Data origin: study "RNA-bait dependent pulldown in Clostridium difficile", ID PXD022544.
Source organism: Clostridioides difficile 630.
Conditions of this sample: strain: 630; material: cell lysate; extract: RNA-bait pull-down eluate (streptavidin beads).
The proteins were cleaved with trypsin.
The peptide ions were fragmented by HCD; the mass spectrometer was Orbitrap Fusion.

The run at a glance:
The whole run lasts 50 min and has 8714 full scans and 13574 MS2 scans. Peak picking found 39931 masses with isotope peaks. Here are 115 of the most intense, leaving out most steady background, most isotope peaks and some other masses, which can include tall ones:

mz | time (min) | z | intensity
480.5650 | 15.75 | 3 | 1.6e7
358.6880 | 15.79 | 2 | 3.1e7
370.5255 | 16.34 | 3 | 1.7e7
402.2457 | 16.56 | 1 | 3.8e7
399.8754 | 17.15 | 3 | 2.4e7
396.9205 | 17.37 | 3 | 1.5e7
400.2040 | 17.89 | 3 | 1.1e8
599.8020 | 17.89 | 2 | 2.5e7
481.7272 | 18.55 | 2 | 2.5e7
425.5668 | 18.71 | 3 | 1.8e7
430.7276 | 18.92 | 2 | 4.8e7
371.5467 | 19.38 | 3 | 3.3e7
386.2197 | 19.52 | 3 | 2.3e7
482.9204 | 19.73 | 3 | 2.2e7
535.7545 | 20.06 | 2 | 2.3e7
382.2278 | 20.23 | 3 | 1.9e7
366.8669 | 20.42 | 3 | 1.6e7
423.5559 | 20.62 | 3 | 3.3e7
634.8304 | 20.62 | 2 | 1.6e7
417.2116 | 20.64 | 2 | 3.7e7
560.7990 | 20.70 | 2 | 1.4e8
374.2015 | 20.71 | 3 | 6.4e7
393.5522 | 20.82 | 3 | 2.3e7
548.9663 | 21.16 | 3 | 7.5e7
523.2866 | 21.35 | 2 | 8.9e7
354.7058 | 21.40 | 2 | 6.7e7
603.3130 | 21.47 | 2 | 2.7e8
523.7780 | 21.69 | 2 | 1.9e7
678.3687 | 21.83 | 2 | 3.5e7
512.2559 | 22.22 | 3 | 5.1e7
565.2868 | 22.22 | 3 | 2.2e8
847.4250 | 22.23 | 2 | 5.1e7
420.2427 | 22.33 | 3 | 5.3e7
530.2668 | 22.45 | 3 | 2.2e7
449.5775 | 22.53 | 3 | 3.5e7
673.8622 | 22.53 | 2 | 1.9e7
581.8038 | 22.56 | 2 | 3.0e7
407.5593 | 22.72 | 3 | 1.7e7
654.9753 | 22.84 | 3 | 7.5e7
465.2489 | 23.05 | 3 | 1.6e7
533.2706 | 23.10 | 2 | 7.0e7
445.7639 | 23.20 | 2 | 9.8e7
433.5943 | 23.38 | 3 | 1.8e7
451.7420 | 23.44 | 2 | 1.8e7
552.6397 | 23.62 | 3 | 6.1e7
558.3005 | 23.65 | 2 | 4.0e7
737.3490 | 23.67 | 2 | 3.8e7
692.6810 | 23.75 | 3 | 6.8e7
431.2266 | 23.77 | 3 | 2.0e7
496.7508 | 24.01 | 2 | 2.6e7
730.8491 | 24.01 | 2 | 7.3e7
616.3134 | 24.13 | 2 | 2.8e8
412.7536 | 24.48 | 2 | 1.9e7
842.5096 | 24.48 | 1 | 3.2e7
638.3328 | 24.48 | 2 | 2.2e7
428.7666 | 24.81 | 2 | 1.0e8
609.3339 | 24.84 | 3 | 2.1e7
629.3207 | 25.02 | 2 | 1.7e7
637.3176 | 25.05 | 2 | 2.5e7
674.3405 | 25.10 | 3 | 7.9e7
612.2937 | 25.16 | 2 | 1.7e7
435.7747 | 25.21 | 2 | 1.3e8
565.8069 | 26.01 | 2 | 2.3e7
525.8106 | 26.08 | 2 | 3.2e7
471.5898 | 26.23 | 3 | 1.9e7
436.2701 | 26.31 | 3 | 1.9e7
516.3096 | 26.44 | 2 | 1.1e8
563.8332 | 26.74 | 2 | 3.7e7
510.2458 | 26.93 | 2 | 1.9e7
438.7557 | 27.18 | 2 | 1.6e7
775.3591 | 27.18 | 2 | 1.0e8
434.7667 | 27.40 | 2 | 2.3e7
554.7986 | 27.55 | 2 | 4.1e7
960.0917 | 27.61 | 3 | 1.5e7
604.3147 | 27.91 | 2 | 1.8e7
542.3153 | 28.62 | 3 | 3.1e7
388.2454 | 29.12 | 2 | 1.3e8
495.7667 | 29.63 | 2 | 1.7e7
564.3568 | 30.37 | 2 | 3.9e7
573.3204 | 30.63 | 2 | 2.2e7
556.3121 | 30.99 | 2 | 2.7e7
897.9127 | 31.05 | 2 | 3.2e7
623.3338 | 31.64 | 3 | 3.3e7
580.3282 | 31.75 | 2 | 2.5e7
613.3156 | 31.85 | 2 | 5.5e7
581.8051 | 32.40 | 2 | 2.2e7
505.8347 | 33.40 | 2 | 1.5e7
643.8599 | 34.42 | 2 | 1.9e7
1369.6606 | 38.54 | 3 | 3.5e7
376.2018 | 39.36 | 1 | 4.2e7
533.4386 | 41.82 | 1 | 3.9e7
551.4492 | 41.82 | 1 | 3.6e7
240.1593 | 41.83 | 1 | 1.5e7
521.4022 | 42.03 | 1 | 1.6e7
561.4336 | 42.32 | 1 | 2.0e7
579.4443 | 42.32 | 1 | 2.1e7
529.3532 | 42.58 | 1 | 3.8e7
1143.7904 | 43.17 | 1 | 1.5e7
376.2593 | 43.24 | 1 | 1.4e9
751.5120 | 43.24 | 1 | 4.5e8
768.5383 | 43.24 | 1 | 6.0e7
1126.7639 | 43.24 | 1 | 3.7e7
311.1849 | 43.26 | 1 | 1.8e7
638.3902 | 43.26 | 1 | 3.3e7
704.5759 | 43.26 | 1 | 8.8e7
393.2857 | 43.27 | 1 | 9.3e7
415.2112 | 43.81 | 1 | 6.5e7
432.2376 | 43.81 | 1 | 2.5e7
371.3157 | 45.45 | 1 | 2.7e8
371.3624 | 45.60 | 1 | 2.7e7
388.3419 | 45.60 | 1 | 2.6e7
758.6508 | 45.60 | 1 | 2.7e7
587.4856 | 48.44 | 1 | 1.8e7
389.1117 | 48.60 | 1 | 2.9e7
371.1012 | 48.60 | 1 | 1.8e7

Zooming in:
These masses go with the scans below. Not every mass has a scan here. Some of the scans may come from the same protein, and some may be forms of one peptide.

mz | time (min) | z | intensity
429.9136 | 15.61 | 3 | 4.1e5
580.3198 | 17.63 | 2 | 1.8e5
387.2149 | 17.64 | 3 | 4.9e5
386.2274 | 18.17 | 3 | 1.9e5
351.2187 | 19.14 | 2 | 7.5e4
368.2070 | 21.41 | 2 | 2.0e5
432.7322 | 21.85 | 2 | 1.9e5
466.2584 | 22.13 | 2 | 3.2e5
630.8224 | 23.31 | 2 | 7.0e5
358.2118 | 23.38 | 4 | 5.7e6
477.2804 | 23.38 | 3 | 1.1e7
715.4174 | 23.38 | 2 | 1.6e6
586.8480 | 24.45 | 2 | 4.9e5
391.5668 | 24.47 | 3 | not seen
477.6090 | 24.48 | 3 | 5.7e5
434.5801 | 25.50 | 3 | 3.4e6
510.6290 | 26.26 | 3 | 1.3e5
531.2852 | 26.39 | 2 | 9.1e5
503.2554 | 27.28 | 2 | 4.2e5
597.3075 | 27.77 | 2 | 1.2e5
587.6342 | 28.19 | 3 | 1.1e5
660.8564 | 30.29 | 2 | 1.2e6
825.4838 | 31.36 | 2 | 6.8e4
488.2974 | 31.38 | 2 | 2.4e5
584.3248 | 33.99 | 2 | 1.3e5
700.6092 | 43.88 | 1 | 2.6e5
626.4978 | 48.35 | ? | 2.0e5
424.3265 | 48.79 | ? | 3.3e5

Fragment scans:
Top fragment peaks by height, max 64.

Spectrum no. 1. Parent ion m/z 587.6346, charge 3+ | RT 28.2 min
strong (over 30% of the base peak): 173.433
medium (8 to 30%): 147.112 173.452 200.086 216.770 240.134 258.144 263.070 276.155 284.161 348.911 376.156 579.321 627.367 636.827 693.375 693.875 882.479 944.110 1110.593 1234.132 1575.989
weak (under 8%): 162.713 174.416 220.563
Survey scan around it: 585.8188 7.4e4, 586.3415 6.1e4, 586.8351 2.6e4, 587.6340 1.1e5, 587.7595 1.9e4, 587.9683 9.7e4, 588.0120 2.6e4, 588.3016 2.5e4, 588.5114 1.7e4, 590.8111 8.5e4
Peak labels:
147.112 → y1 +K
276.155 → y2 +E
579.321 → y10^2+
636.827 → y11^2+ +D
693.375 → y12^2+ +I
263.070 → b2 +M[+15.9949]D
376.156 → b3 +I
258.144 → y2-H2O
693.875 → y12^2+ M+1
Candidates:
- M[+15.9949]DIIDNLRVQGVDEK (90%)
From: ATPase (BN1095_680009, A0A031WA42)

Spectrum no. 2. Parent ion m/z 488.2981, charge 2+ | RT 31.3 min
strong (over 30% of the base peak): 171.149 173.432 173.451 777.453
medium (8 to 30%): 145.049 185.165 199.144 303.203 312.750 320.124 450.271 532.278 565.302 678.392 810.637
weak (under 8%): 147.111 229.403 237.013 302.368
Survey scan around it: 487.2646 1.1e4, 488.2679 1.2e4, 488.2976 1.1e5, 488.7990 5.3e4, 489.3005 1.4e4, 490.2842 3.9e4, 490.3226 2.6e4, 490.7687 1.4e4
Peak labels:
147.111 → y1 +K
303.203 → y3 +GV
450.271 → y4 +F
565.302 → y5 +D
678.392 → y6 +I
777.453 → y7 +V
199.144 → b2 +VV
171.149 → a2
320.124 → DFG internal
Candidates:
- VVVIDFGVK (99%)
From: Carbamoyl phosphate synthase small chain (carA1, Q181J3)

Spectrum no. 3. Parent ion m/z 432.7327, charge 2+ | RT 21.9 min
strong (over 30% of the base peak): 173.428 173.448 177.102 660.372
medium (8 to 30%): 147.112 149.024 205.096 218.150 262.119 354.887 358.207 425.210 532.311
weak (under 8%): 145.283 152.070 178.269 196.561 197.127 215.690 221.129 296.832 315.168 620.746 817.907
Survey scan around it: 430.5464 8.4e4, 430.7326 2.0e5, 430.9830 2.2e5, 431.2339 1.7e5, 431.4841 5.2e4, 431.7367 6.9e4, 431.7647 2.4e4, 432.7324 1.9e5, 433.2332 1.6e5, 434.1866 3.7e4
Peak labels:
147.112 → y1 +K
218.150 → y2 +A
532.311 → y6
660.372 → y8 +GA
205.096 → b2 +GF
262.119 → b3 +G
177.102 → a2
315.168 → SGGL internal
Candidates:
- GFGASGGLAK (99%)
From: Iron-dependent hydrogenase (CD630_08940, Q18A86)

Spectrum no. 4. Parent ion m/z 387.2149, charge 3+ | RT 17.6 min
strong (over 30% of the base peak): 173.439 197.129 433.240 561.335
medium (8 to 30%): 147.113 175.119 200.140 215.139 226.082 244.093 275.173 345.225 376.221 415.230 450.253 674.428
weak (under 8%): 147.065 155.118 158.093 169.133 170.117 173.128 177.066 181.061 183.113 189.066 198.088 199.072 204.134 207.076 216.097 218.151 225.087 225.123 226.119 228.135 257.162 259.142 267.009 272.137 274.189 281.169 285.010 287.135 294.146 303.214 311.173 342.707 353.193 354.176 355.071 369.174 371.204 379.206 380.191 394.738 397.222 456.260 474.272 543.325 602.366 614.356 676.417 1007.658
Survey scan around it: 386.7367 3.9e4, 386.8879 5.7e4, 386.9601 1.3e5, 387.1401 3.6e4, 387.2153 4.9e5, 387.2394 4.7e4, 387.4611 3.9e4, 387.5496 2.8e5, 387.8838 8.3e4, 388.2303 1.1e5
Peak labels:
147.113 → y1 +K
218.151 → y2 +A
275.173 → y3 +G
376.221 → y4 +T
433.240 → y5 +G
561.335 → y6 +K
281.169 → y6^2+
674.428 → y7 +I
394.738 → y8^2+ +N
200.140 → y2-H2O
257.162 → y3-H2O
415.230 → y5-H2O
543.325 → y6-H2O
450.253 → y9-H2O^2+
225.123 → b2-H2O
215.139 → a2
198.088 → GTG-H2O internal
216.097 → GTG internal
287.135 → GTGA internal
Candidates:
- EIENIKGTGAK (99%)
From: Carbamoyl phosphate synthase small chain (carA1, Q181J3)

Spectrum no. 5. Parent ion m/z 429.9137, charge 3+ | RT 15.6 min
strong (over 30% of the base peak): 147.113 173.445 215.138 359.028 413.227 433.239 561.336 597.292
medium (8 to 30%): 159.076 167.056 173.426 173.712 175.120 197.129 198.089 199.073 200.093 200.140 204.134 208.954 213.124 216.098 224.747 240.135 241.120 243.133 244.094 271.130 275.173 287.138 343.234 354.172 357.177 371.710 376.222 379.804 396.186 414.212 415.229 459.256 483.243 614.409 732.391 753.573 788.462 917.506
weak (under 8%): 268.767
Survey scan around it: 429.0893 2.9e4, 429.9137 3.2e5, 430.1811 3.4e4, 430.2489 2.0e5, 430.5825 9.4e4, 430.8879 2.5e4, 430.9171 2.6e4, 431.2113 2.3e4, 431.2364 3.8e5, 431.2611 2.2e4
Relative to scan 4, this peptide measures about 128.10 Da heavier. The peaks in common include that scan's y1, y3, y4, y5 and y6.
Peak labels:
147.113 → y1 +K
275.173 → y3 +GA
376.222 → y4 +T
433.239 → y5 +G
561.336 → y6 +K
788.462 → y8 +NI
917.506 → y9 +E
459.256 → y9^2+
200.140 → y2-H2O
415.229 → y5-H2O
240.135 → b2-H2O
241.120 → b2-NH3
483.243 → b4-NH3
597.292 → b5-NH3
343.234 → a3
198.089 → GTG-H2O internal
216.098 → GTG internal
287.138 → GTGA internal
357.177 → IEN internal
Candidates:
- KEIENIKGTGAK (99%)
From: Carbamoyl phosphate synthase small chain (carA1, Q181J3)

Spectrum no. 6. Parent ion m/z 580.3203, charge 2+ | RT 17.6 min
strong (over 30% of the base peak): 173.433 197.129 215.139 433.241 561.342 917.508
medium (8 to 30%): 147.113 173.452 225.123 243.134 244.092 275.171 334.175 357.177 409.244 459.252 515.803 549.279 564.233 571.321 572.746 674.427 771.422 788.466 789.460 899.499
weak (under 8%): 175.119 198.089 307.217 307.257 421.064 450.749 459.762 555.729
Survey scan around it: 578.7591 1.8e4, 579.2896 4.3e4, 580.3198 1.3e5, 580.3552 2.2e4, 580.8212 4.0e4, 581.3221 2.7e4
Same neutral mass as scan 4, in a different charge state and at about the same time. Shared peaks include that scan's y1, y3, y5, y6 and y7.
Peak labels:
147.113 → y1 +K
275.171 → y3 +GA
433.241 → y5 +GT
561.342 → y6 +K
674.427 → y7 +I
788.466 → y8 +N
917.508 → y9 +E
459.252 → y9^2+
515.803 → y10^2+ +I
243.134 → b2 +EI
771.422 → y8-NH3
899.499 → y9-H2O
450.749 → y9-NH3^2+
225.123 → b2-H2O
215.139 → a2
571.321 → parent-H2O^2+
244.092 → EN internal
357.177 → IEN internal
Candidates:
- EIENIKGTGAK (99%)
From: Carbamoyl phosphate synthase small chain (carA1, Q181J3)

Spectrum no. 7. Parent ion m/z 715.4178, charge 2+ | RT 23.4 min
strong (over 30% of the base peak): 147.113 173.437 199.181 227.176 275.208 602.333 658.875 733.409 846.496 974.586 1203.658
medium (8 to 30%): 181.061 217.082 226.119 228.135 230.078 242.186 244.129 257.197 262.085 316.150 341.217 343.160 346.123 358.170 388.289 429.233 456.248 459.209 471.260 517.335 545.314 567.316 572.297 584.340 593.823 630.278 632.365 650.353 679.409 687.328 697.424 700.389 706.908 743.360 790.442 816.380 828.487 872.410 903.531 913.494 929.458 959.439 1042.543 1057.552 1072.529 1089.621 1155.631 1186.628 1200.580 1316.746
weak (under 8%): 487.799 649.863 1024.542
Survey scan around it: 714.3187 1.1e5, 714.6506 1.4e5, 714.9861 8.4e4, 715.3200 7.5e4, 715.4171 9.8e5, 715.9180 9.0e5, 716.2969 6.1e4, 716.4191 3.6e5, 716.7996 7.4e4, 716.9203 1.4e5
Peak labels:
147.113 → y1 +K
275.208 → y2 +K
388.289 → y3 +L
517.335 → y4 +E
632.365 → y5 +D
733.409 → y6 +T
846.496 → y7 +L
974.586 → y8 +K
487.799 → y8^2+
1089.621 → y9 +D
545.314 → y9^2+
1203.658 → y10 +N
602.333 → y10^2+
1316.746 → y11 +L
658.875 → y11^2+
227.176 → b2 +IL
341.217 → b3 +N
456.248 → b4 +D
584.340 → b5 +K
697.424 → b6 +L
913.494 → b8 +TD
1042.543 → b9 +E
1155.631 → b10 +L
257.197 → y2-H2O
828.487 → y7-H2O
1186.628 → y10-NH3
593.823 → y10-NH3^2+
649.863 → y11-H2O^2+
567.316 → b5-NH3
679.409 → b6-H2O
1024.542 → b9-H2O
199.181 → a2
706.908 → parent-NH3^2+
217.082 → TD internal
228.135 → LN internal
230.078 → ND internal
242.186 → KL internal
244.129 → DK internal
343.160 → LND internal
346.123 → TDE internal
358.170 → NDK internal
459.209 → LTDE internal
471.260 → LNDK internal
Candidates:
- ILNDKLTDELKK (99%)
From: Global transcriptional regulator CodY (codY, Q18BE1)

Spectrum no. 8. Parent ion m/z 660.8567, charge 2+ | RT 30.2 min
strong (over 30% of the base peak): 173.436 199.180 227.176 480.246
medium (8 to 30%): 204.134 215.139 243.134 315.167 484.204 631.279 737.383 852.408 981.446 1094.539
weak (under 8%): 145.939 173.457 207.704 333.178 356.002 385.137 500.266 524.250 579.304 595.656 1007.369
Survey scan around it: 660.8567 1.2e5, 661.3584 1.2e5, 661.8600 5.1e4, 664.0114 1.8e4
Peak labels:
204.134 → y2 +GK
333.178 → y3 +E
480.246 → y4 +F
737.383 → y7 +GTV
852.408 → y8 +D
981.446 → y9 +E
1094.539 → y10 +L
227.176 → b2 +LI
315.167 → y3-H2O
199.180 → a2
215.139 → LE-CO internal
243.134 → LE internal
Candidates:
- LILEDGTVFEGK (99%)
From: Carbamoyl phosphate synthase small chain (carA1, Q181J3)

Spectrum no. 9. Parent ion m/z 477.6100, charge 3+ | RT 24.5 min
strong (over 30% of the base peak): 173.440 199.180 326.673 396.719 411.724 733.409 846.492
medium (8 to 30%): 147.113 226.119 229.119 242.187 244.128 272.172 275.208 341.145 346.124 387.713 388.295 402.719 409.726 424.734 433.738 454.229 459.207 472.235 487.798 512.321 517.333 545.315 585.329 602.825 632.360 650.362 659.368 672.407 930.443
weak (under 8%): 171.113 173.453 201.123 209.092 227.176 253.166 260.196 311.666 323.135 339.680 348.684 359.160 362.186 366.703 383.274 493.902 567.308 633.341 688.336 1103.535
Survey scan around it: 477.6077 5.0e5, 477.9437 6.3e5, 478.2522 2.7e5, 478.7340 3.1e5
Against scan 7, this peptide measures about 0.99 Da heavier. Shared peaks include scan 7's y2, y3, y4, y5, y6, y7, y8^2+ and y9^2+. Shifted by that mass, divided by the ion's charge: that scan's b5 to 585.329, y10^2+ to 602.825, y11^2+ to 659.368.
Peak labels:
147.113 → y1 +K
275.208 → y2 +K
388.295 → y3 +L
517.333 → y4 +E
632.360 → y5 +D
733.409 → y6 +T
846.492 → y7 +L
487.798 → y8^2+ +K
545.315 → y9^2+ +D
602.825 → y10^2+ +N[+0.9840]
659.368 → y11^2+ +L
227.176 → b2 +IL
585.329 → b5 +N[+0.9840]DK
650.362 → y11-H2O^2+
567.308 → b5-H2O
199.180 → a2
346.124 → TDE internal
459.207 → LTDE internal
Candidates:
- ILN[+0.9840]DKLTDELKK (99%)
From: Global transcriptional regulator CodY (codY, Q18BE1)

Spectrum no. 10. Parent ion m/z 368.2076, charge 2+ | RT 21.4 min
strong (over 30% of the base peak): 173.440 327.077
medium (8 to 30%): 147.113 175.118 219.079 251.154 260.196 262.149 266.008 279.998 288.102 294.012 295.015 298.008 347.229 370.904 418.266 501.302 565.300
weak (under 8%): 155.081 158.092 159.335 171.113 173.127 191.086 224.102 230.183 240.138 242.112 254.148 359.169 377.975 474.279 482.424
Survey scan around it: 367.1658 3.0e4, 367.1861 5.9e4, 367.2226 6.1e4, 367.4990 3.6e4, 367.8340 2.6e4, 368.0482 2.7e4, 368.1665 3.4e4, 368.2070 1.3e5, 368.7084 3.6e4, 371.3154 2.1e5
Peak labels:
147.113 → y1 +K
260.196 → y2 +L
347.229 → y3 +S
418.266 → y4 +A
565.300 → y5 +M[+15.9949]
171.113 → b2 +GL
501.302 → y5-CH4SO
254.148 → b3-CH4SO
Candidates:
- GLM[+15.9949]ASLK (90%)
From: ATPase (BN1095_680009, A0A031WA42)

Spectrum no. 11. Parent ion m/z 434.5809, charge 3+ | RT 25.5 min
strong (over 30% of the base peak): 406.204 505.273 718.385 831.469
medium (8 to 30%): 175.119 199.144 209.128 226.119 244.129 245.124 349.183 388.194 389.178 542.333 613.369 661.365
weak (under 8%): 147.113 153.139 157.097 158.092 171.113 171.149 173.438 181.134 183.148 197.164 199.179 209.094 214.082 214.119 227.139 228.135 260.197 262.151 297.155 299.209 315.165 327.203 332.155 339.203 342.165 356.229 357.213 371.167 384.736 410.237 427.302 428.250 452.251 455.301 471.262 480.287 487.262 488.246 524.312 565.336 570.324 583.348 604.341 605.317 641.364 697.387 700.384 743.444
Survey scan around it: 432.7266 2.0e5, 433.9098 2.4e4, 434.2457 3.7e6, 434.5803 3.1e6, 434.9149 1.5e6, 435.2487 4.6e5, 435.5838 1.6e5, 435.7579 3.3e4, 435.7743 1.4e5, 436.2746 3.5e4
Relative to scan 7, the neutral mass is about 128.10 Da lighter. Shared peaks include that scan's y1. Moved by the same mass: that scan's y3 to 260.197 (y2 here), y6 to 605.317 (y5 here), y7 to 718.385 (y6 here).
Peak labels:
147.113 → y1 +K
260.197 → y2 +L
605.317 → y5 +TDE
718.385 → y6 +L
700.384 → y6-H2O
199.179 → a2
Candidates:
- ILNDKLTDELK (80%)
- VDLKQLEESIK (5%)
The evidence is split between these peptides.
From: Global transcriptional regulator CodY (codY, Q18BE1), if the peptide is right

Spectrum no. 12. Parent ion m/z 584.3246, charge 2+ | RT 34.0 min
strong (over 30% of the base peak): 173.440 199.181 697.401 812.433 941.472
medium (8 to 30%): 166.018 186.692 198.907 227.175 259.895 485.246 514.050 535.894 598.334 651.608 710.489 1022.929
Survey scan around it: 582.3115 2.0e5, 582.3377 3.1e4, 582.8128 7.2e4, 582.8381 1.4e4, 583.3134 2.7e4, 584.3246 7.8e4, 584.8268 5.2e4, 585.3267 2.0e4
Peak labels:
485.246 → y3 +YFR
598.334 → y4 +L
697.401 → y5 +V
812.433 → y6 +D
941.472 → y7 +E
227.175 → b2 +LI
199.181 → a2
Candidates:
- LIEDVLYFR (99%)
From: ATPase (BN1095_680009, A0A031WA42)

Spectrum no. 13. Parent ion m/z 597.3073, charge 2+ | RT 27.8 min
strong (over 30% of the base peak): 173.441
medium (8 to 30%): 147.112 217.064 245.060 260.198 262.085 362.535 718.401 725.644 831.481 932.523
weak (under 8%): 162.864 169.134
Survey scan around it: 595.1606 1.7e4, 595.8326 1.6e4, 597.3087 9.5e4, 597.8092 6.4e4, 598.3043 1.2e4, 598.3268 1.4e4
Peak labels:
147.112 → y1 +K
260.198 → y2 +L
718.401 → y6
831.481 → y7 +L
932.523 → y8 +T
262.085 → b2 +M[+15.9949]N
245.060 → b2-NH3
Candidates:
- M[+15.9949]NTLDETLLK (99%)
From: Glutaminase (glsA, Q189A6)

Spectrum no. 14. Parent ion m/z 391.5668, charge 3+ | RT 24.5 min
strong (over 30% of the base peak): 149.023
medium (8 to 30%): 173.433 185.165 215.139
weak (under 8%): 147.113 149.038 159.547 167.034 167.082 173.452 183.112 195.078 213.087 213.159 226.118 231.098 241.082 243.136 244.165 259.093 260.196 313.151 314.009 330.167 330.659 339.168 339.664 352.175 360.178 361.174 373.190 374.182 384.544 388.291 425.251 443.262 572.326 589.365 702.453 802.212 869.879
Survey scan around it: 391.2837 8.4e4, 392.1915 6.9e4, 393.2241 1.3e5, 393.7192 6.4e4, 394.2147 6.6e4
Peak labels:
147.113 → y1 +K
260.196 → y2 +L
388.291 → y3 +K
589.365 → y5 +SN
702.453 → y6 +L
213.159 → b2 +VL
185.165 → a2
Candidates:
- VLEELSNKLK (90%)
From: Glutaminase (glsA, Q189A6)

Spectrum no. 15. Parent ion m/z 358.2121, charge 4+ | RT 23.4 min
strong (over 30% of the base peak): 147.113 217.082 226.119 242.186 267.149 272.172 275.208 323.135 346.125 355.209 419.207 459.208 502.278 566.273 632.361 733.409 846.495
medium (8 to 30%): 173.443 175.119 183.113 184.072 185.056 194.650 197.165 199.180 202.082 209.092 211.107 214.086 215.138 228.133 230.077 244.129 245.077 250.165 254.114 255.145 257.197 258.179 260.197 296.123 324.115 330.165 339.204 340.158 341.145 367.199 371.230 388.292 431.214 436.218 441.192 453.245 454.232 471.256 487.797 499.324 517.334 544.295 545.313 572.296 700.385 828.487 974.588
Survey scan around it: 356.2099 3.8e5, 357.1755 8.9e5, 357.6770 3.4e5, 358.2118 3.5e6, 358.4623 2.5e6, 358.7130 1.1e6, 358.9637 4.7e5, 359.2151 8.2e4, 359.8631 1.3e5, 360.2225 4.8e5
Same neutral mass as scan 7, at another charge and at about the same time. The peaks in common include scan 7's y3, y4, y5, y6, y7, y8, y8^2+ and y9^2+.
Peak labels:
147.113 → y1 +K
275.208 → y2 +K
388.292 → y3 +L
194.650 → y3^2+
517.334 → y4 +E
632.361 → y5 +D
733.409 → y6 +T
846.495 → y7 +L
974.588 → y8 +K
487.797 → y8^2+
545.313 → y9^2+ +D
257.197 → y2-H2O
258.179 → y2-NH3
499.324 → y4-H2O
250.165 → y4-H2O^2+
828.487 → y7-H2O
199.180 → a2
330.165 → LTD internal
346.125 → TDE internal
371.230 → ELK internal
459.208 → LTDE internal
471.256 → LNDK internal
Candidates:
- ILNDKLTDELKK (99%)
From: Global transcriptional regulator CodY (codY, Q18BE1)

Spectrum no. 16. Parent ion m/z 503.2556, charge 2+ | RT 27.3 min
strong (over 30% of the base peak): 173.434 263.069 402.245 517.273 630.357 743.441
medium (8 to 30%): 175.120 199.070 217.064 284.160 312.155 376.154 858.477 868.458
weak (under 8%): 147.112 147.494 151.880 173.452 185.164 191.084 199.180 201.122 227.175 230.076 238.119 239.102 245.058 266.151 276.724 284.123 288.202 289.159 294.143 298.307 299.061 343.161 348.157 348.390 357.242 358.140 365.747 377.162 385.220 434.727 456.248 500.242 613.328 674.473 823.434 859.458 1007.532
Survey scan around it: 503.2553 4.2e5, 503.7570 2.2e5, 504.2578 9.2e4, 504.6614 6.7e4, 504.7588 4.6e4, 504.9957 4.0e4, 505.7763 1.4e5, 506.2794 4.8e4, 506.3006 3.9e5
Peak labels:
175.120 → y1 +R
288.202 → y2 +L
402.245 → y3 +N
517.273 → y4 +D
630.357 → y5 +I
743.441 → y6 +I
263.069 → b2 +M[+15.9949]D
376.154 → b3 +I
385.220 → y3-NH3
500.242 → y4-NH3
613.328 → y5-NH3
199.070 → b2-CH4SO
245.058 → b2-H2O
312.155 → b3-CH4SO
358.140 → b3-H2O
348.157 → a3
199.180 → II-CO internal
227.175 → II internal
230.076 → DN internal
343.161 → IDN internal
456.248 → IIDN internal
Candidates:
- M[+15.9949]DIIDNLR (99%)
From: ATPase (BN1095_680009, A0A031WA42)

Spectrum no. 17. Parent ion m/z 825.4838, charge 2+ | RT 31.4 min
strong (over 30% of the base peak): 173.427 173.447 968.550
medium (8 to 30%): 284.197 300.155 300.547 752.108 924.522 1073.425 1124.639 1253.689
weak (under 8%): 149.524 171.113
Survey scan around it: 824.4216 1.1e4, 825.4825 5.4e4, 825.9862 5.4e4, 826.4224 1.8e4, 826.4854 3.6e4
Peak labels:
968.550 → y9
1124.639 → y11 +GV
1253.689 → y12 +E
171.113 → b2 +AV
284.197 → b3 +L
300.155 → IEG internal
Candidates:
- AVLIEGVPGTTPQVLR (90%)
From: ABC-type transport system, sugar-family extracellular solute-binding protein (CD630_15890, Q186E4)

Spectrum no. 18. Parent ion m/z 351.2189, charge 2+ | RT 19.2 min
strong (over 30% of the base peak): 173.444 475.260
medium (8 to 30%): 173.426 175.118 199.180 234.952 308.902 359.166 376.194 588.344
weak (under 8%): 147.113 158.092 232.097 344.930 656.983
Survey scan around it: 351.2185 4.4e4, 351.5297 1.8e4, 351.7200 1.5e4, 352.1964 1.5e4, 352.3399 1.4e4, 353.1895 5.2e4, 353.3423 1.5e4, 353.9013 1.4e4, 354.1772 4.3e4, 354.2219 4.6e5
Peak labels:
175.118 → y1 +R
376.194 → y4 +SGG
475.260 → y5 +V
588.344 → y6 +I
158.092 → y1-NH3
359.166 → y4-NH3
199.180 → a2
Candidates:
- IIVSGGR (98%)
From: Electron transfer flavoprotein alpha-subunit (etfA2, Q18A01)

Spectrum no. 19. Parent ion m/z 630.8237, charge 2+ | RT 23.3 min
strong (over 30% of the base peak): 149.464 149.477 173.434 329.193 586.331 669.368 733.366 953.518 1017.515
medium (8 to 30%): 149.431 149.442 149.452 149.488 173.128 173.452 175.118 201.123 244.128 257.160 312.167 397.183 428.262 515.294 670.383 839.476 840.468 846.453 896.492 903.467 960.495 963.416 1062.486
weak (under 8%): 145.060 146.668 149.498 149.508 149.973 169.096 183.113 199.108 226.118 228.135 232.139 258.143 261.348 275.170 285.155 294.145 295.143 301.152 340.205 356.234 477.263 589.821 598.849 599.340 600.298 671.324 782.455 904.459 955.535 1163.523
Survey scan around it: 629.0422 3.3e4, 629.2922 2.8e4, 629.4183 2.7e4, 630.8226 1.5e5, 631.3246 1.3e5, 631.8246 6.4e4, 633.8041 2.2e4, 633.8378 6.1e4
Peak labels:
175.118 → y1 +R
232.139 → y2 +G
329.193 → y3 +P
428.262 → y4 +V
515.294 → y5 +S
586.331 → y6 +A
733.366 → y7 +M[+15.9949]
846.453 → y8 +I
903.467 → y9 +G
960.495 → y10 +G
1017.515 → y11 +G
145.060 → b2 +SG
244.128 → b3 +V
301.152 → b4 +G
312.167 → y3-NH3
669.368 → y7-CH4SO
782.455 → y8-CH4SO
839.476 → y9-CH4SO
896.492 → y10-CH4SO
953.518 → y11-CH4SO
226.118 → b3-H2O
397.183 → b6-H2O
228.135 → GGI internal
258.143 → ASV internal
285.155 → GGGI internal
Candidates:
- SGVGGGIM[+15.9949]ASVPGR (99%)
From: Glutaminase (glsA, Q189A6)

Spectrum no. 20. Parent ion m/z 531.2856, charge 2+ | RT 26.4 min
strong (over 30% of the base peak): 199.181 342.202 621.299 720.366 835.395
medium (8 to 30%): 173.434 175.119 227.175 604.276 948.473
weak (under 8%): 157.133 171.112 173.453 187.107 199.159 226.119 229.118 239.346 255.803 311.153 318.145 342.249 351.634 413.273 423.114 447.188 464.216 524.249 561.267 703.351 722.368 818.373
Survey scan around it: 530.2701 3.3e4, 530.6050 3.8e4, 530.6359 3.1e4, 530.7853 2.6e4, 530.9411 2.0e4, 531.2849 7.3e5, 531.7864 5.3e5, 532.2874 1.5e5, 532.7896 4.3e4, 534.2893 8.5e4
Peak labels:
175.119 → y1 +R
524.249 → y4 +GYE
621.299 → y5 +P
311.153 → y5^2+
720.366 → y6 +V
835.395 → y7 +D
948.473 → y8 +I
227.175 → b2 +II
342.202 → b3 +D
604.276 → y5-NH3
818.373 → y7-NH3
199.181 → a2
229.118 → ID internal
318.145 → PGY internal
447.188 → PGYE internal
Candidates:
- IIDVPGYER (99%)
From: ATPase (BN1095_680009, A0A031WA42)

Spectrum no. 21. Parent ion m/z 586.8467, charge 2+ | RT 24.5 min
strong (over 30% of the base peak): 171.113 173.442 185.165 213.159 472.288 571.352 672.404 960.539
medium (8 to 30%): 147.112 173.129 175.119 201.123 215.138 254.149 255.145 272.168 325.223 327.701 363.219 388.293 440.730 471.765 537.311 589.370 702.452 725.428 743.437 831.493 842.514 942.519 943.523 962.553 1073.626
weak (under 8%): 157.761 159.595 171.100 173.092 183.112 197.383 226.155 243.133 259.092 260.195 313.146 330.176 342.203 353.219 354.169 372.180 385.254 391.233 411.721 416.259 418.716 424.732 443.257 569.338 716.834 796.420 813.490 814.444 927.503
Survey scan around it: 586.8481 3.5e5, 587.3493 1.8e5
The same neutral mass as scan 14, in a different charge state and at about the same time. Recurring here: that scan's b2, y1, y2, y3, y5 and y6.
Peak labels:
147.112 → y1 +K
260.195 → y2 +L
388.293 → y3 +K
589.370 → y5 +SN
702.452 → y6 +L
831.493 → y7 +E
960.539 → y8 +E
1073.626 → y9 +L
537.311 → y9^2+
213.159 → b2 +VL
342.203 → b3 +E
571.352 → y5-H2O
813.490 → y7-H2O
942.519 → y8-H2O
943.523 → y8-NH3
471.765 → y8-H2O^2+
185.165 → a2
330.176 → SNK internal
354.169 → LEE-H2O internal
372.180 → LEE internal
Candidates:
- VLEELSNKLK (99%)
From: Glutaminase (glsA, Q189A6)

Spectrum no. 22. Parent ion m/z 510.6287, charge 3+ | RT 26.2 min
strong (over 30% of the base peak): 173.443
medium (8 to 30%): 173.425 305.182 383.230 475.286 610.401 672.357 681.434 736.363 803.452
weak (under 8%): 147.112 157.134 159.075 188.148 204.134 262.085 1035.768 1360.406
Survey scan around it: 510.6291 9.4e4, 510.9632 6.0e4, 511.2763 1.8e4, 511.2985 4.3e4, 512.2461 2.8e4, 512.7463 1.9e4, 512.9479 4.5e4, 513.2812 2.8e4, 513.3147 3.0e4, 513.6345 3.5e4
Peak labels:
147.112 → y1 +K
204.134 → y2 +G
305.182 → y3 +T
475.286 → y5 +GL
736.363 → y7 +NM[+15.9949]
610.401 → b6
681.434 → b7 +A
383.230 → PTLA internal
Candidates:
- GLKPTLAINM[+15.9949]GLTGK (99%)
From: ATPase (BN1095_680009, A0A031WA42)

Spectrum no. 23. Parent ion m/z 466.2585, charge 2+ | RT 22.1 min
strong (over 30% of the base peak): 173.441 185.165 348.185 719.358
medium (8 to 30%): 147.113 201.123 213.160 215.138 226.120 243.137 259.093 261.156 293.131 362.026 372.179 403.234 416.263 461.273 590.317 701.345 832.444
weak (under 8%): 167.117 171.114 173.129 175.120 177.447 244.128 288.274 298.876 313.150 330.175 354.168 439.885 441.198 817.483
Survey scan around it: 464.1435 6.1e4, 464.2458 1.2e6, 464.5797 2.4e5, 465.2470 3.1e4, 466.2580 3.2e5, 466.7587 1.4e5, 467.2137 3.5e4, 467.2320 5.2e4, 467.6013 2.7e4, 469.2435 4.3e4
Against scan 14, the neutral mass is about 241.18 Da lighter. Shared peaks include scan 14's b2 and y1. Moved by the same mass: that scan's y5 to 348.185 (y3 here), y6 to 461.273 (y4 here).
Peak labels:
147.113 → y1 +K
261.156 → y2 +N
348.185 → y3 +S
461.273 → y4 +L
590.317 → y5 +E
719.358 → y6 +E
832.444 → y7 +L
213.160 → b2 +VL
244.128 → y2-NH3
330.175 → y3-H2O
701.345 → y6-H2O
185.165 → a2
173.129 → LS-CO internal
201.123 → LS internal
259.093 → EE internal
354.168 → LEE-H2O internal
372.179 → LEE internal
Candidates:
- VLEELSNK (99%)
From: Glutaminase (glsA, Q189A6)

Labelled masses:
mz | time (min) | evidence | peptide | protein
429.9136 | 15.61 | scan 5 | KEIENIKGTGAK | carA1
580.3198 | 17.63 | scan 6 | EIENIKGTGAK | carA1
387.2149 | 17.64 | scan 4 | EIENIKGTGAK | carA1
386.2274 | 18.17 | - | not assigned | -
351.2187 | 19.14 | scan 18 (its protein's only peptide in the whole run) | IIVSGGR | etfA2 (rests on one peptide)
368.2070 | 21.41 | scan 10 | GLM[+15.9949]ASLK | ATPase (A0A031WA42)
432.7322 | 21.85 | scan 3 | GFGASGGLAK | Iron-dependent hydrogenase (Q18A86)
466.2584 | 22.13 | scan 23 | VLEELSNK | glsA
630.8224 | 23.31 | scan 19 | SGVGGGIM[+15.9949]ASVPGR | glsA
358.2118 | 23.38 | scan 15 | ILNDKLTDELKK | codY
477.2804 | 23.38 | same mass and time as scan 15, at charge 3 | ILNDKLTDELKK | codY
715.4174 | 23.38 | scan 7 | ILNDKLTDELKK | codY
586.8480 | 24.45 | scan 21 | VLEELSNKLK | glsA
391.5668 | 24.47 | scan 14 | VLEELSNKLK | glsA
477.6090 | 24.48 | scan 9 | ILN[+0.9840]DKLTDELKK | codY
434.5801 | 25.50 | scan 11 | ILNDKLTDELK (uncertain) | codY, if the peptide is right
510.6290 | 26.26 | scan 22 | GLKPTLAINM[+15.9949]GLTGK | ATPase (A0A031WA42)
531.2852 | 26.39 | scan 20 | IIDVPGYER | ATPase (A0A031WA42)
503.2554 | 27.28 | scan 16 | M[+15.9949]DIIDNLR | ATPase (A0A031WA42)
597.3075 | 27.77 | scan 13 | M[+15.9949]NTLDETLLK | glsA
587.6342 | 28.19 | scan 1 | M[+15.9949]DIIDNLRVQGVDEK | ATPase (A0A031WA42)
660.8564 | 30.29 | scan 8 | LILEDGTVFEGK | carA1
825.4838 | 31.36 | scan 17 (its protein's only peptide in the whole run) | AVLIEGVPGTTPQVLR | ABC-type transport system, sugar-family extracellular solute-binding protein (Q186E4) (rests on one peptide)
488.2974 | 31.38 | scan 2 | VVVIDFGVK | carA1
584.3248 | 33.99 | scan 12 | LIEDVLYFR | ATPase (A0A031WA42)
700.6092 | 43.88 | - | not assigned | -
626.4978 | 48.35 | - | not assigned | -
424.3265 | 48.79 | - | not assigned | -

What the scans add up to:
- Scans 1, 10, 12, 16, 20 and 22: 6 peptides of ATPase (BN1095_680009, A0A031WA42). These scans cover residues 1-24, 155-163, 251-257 and 262-276 of its 309 residues.
- Scans 2, 4, 5, 6 and 8: 4 peptides of Carbamoyl phosphate synthase small chain (carA1, Q181J3). These scans cover residues 5-16 and 159-179 of its 347 residues.
- Scans 13, 14, 19, 21 and 23: 4 peptides of Glutaminase (glsA, Q189A6). These scans cover residues 1-10, 261-274 and 296-305 of its 309 residues.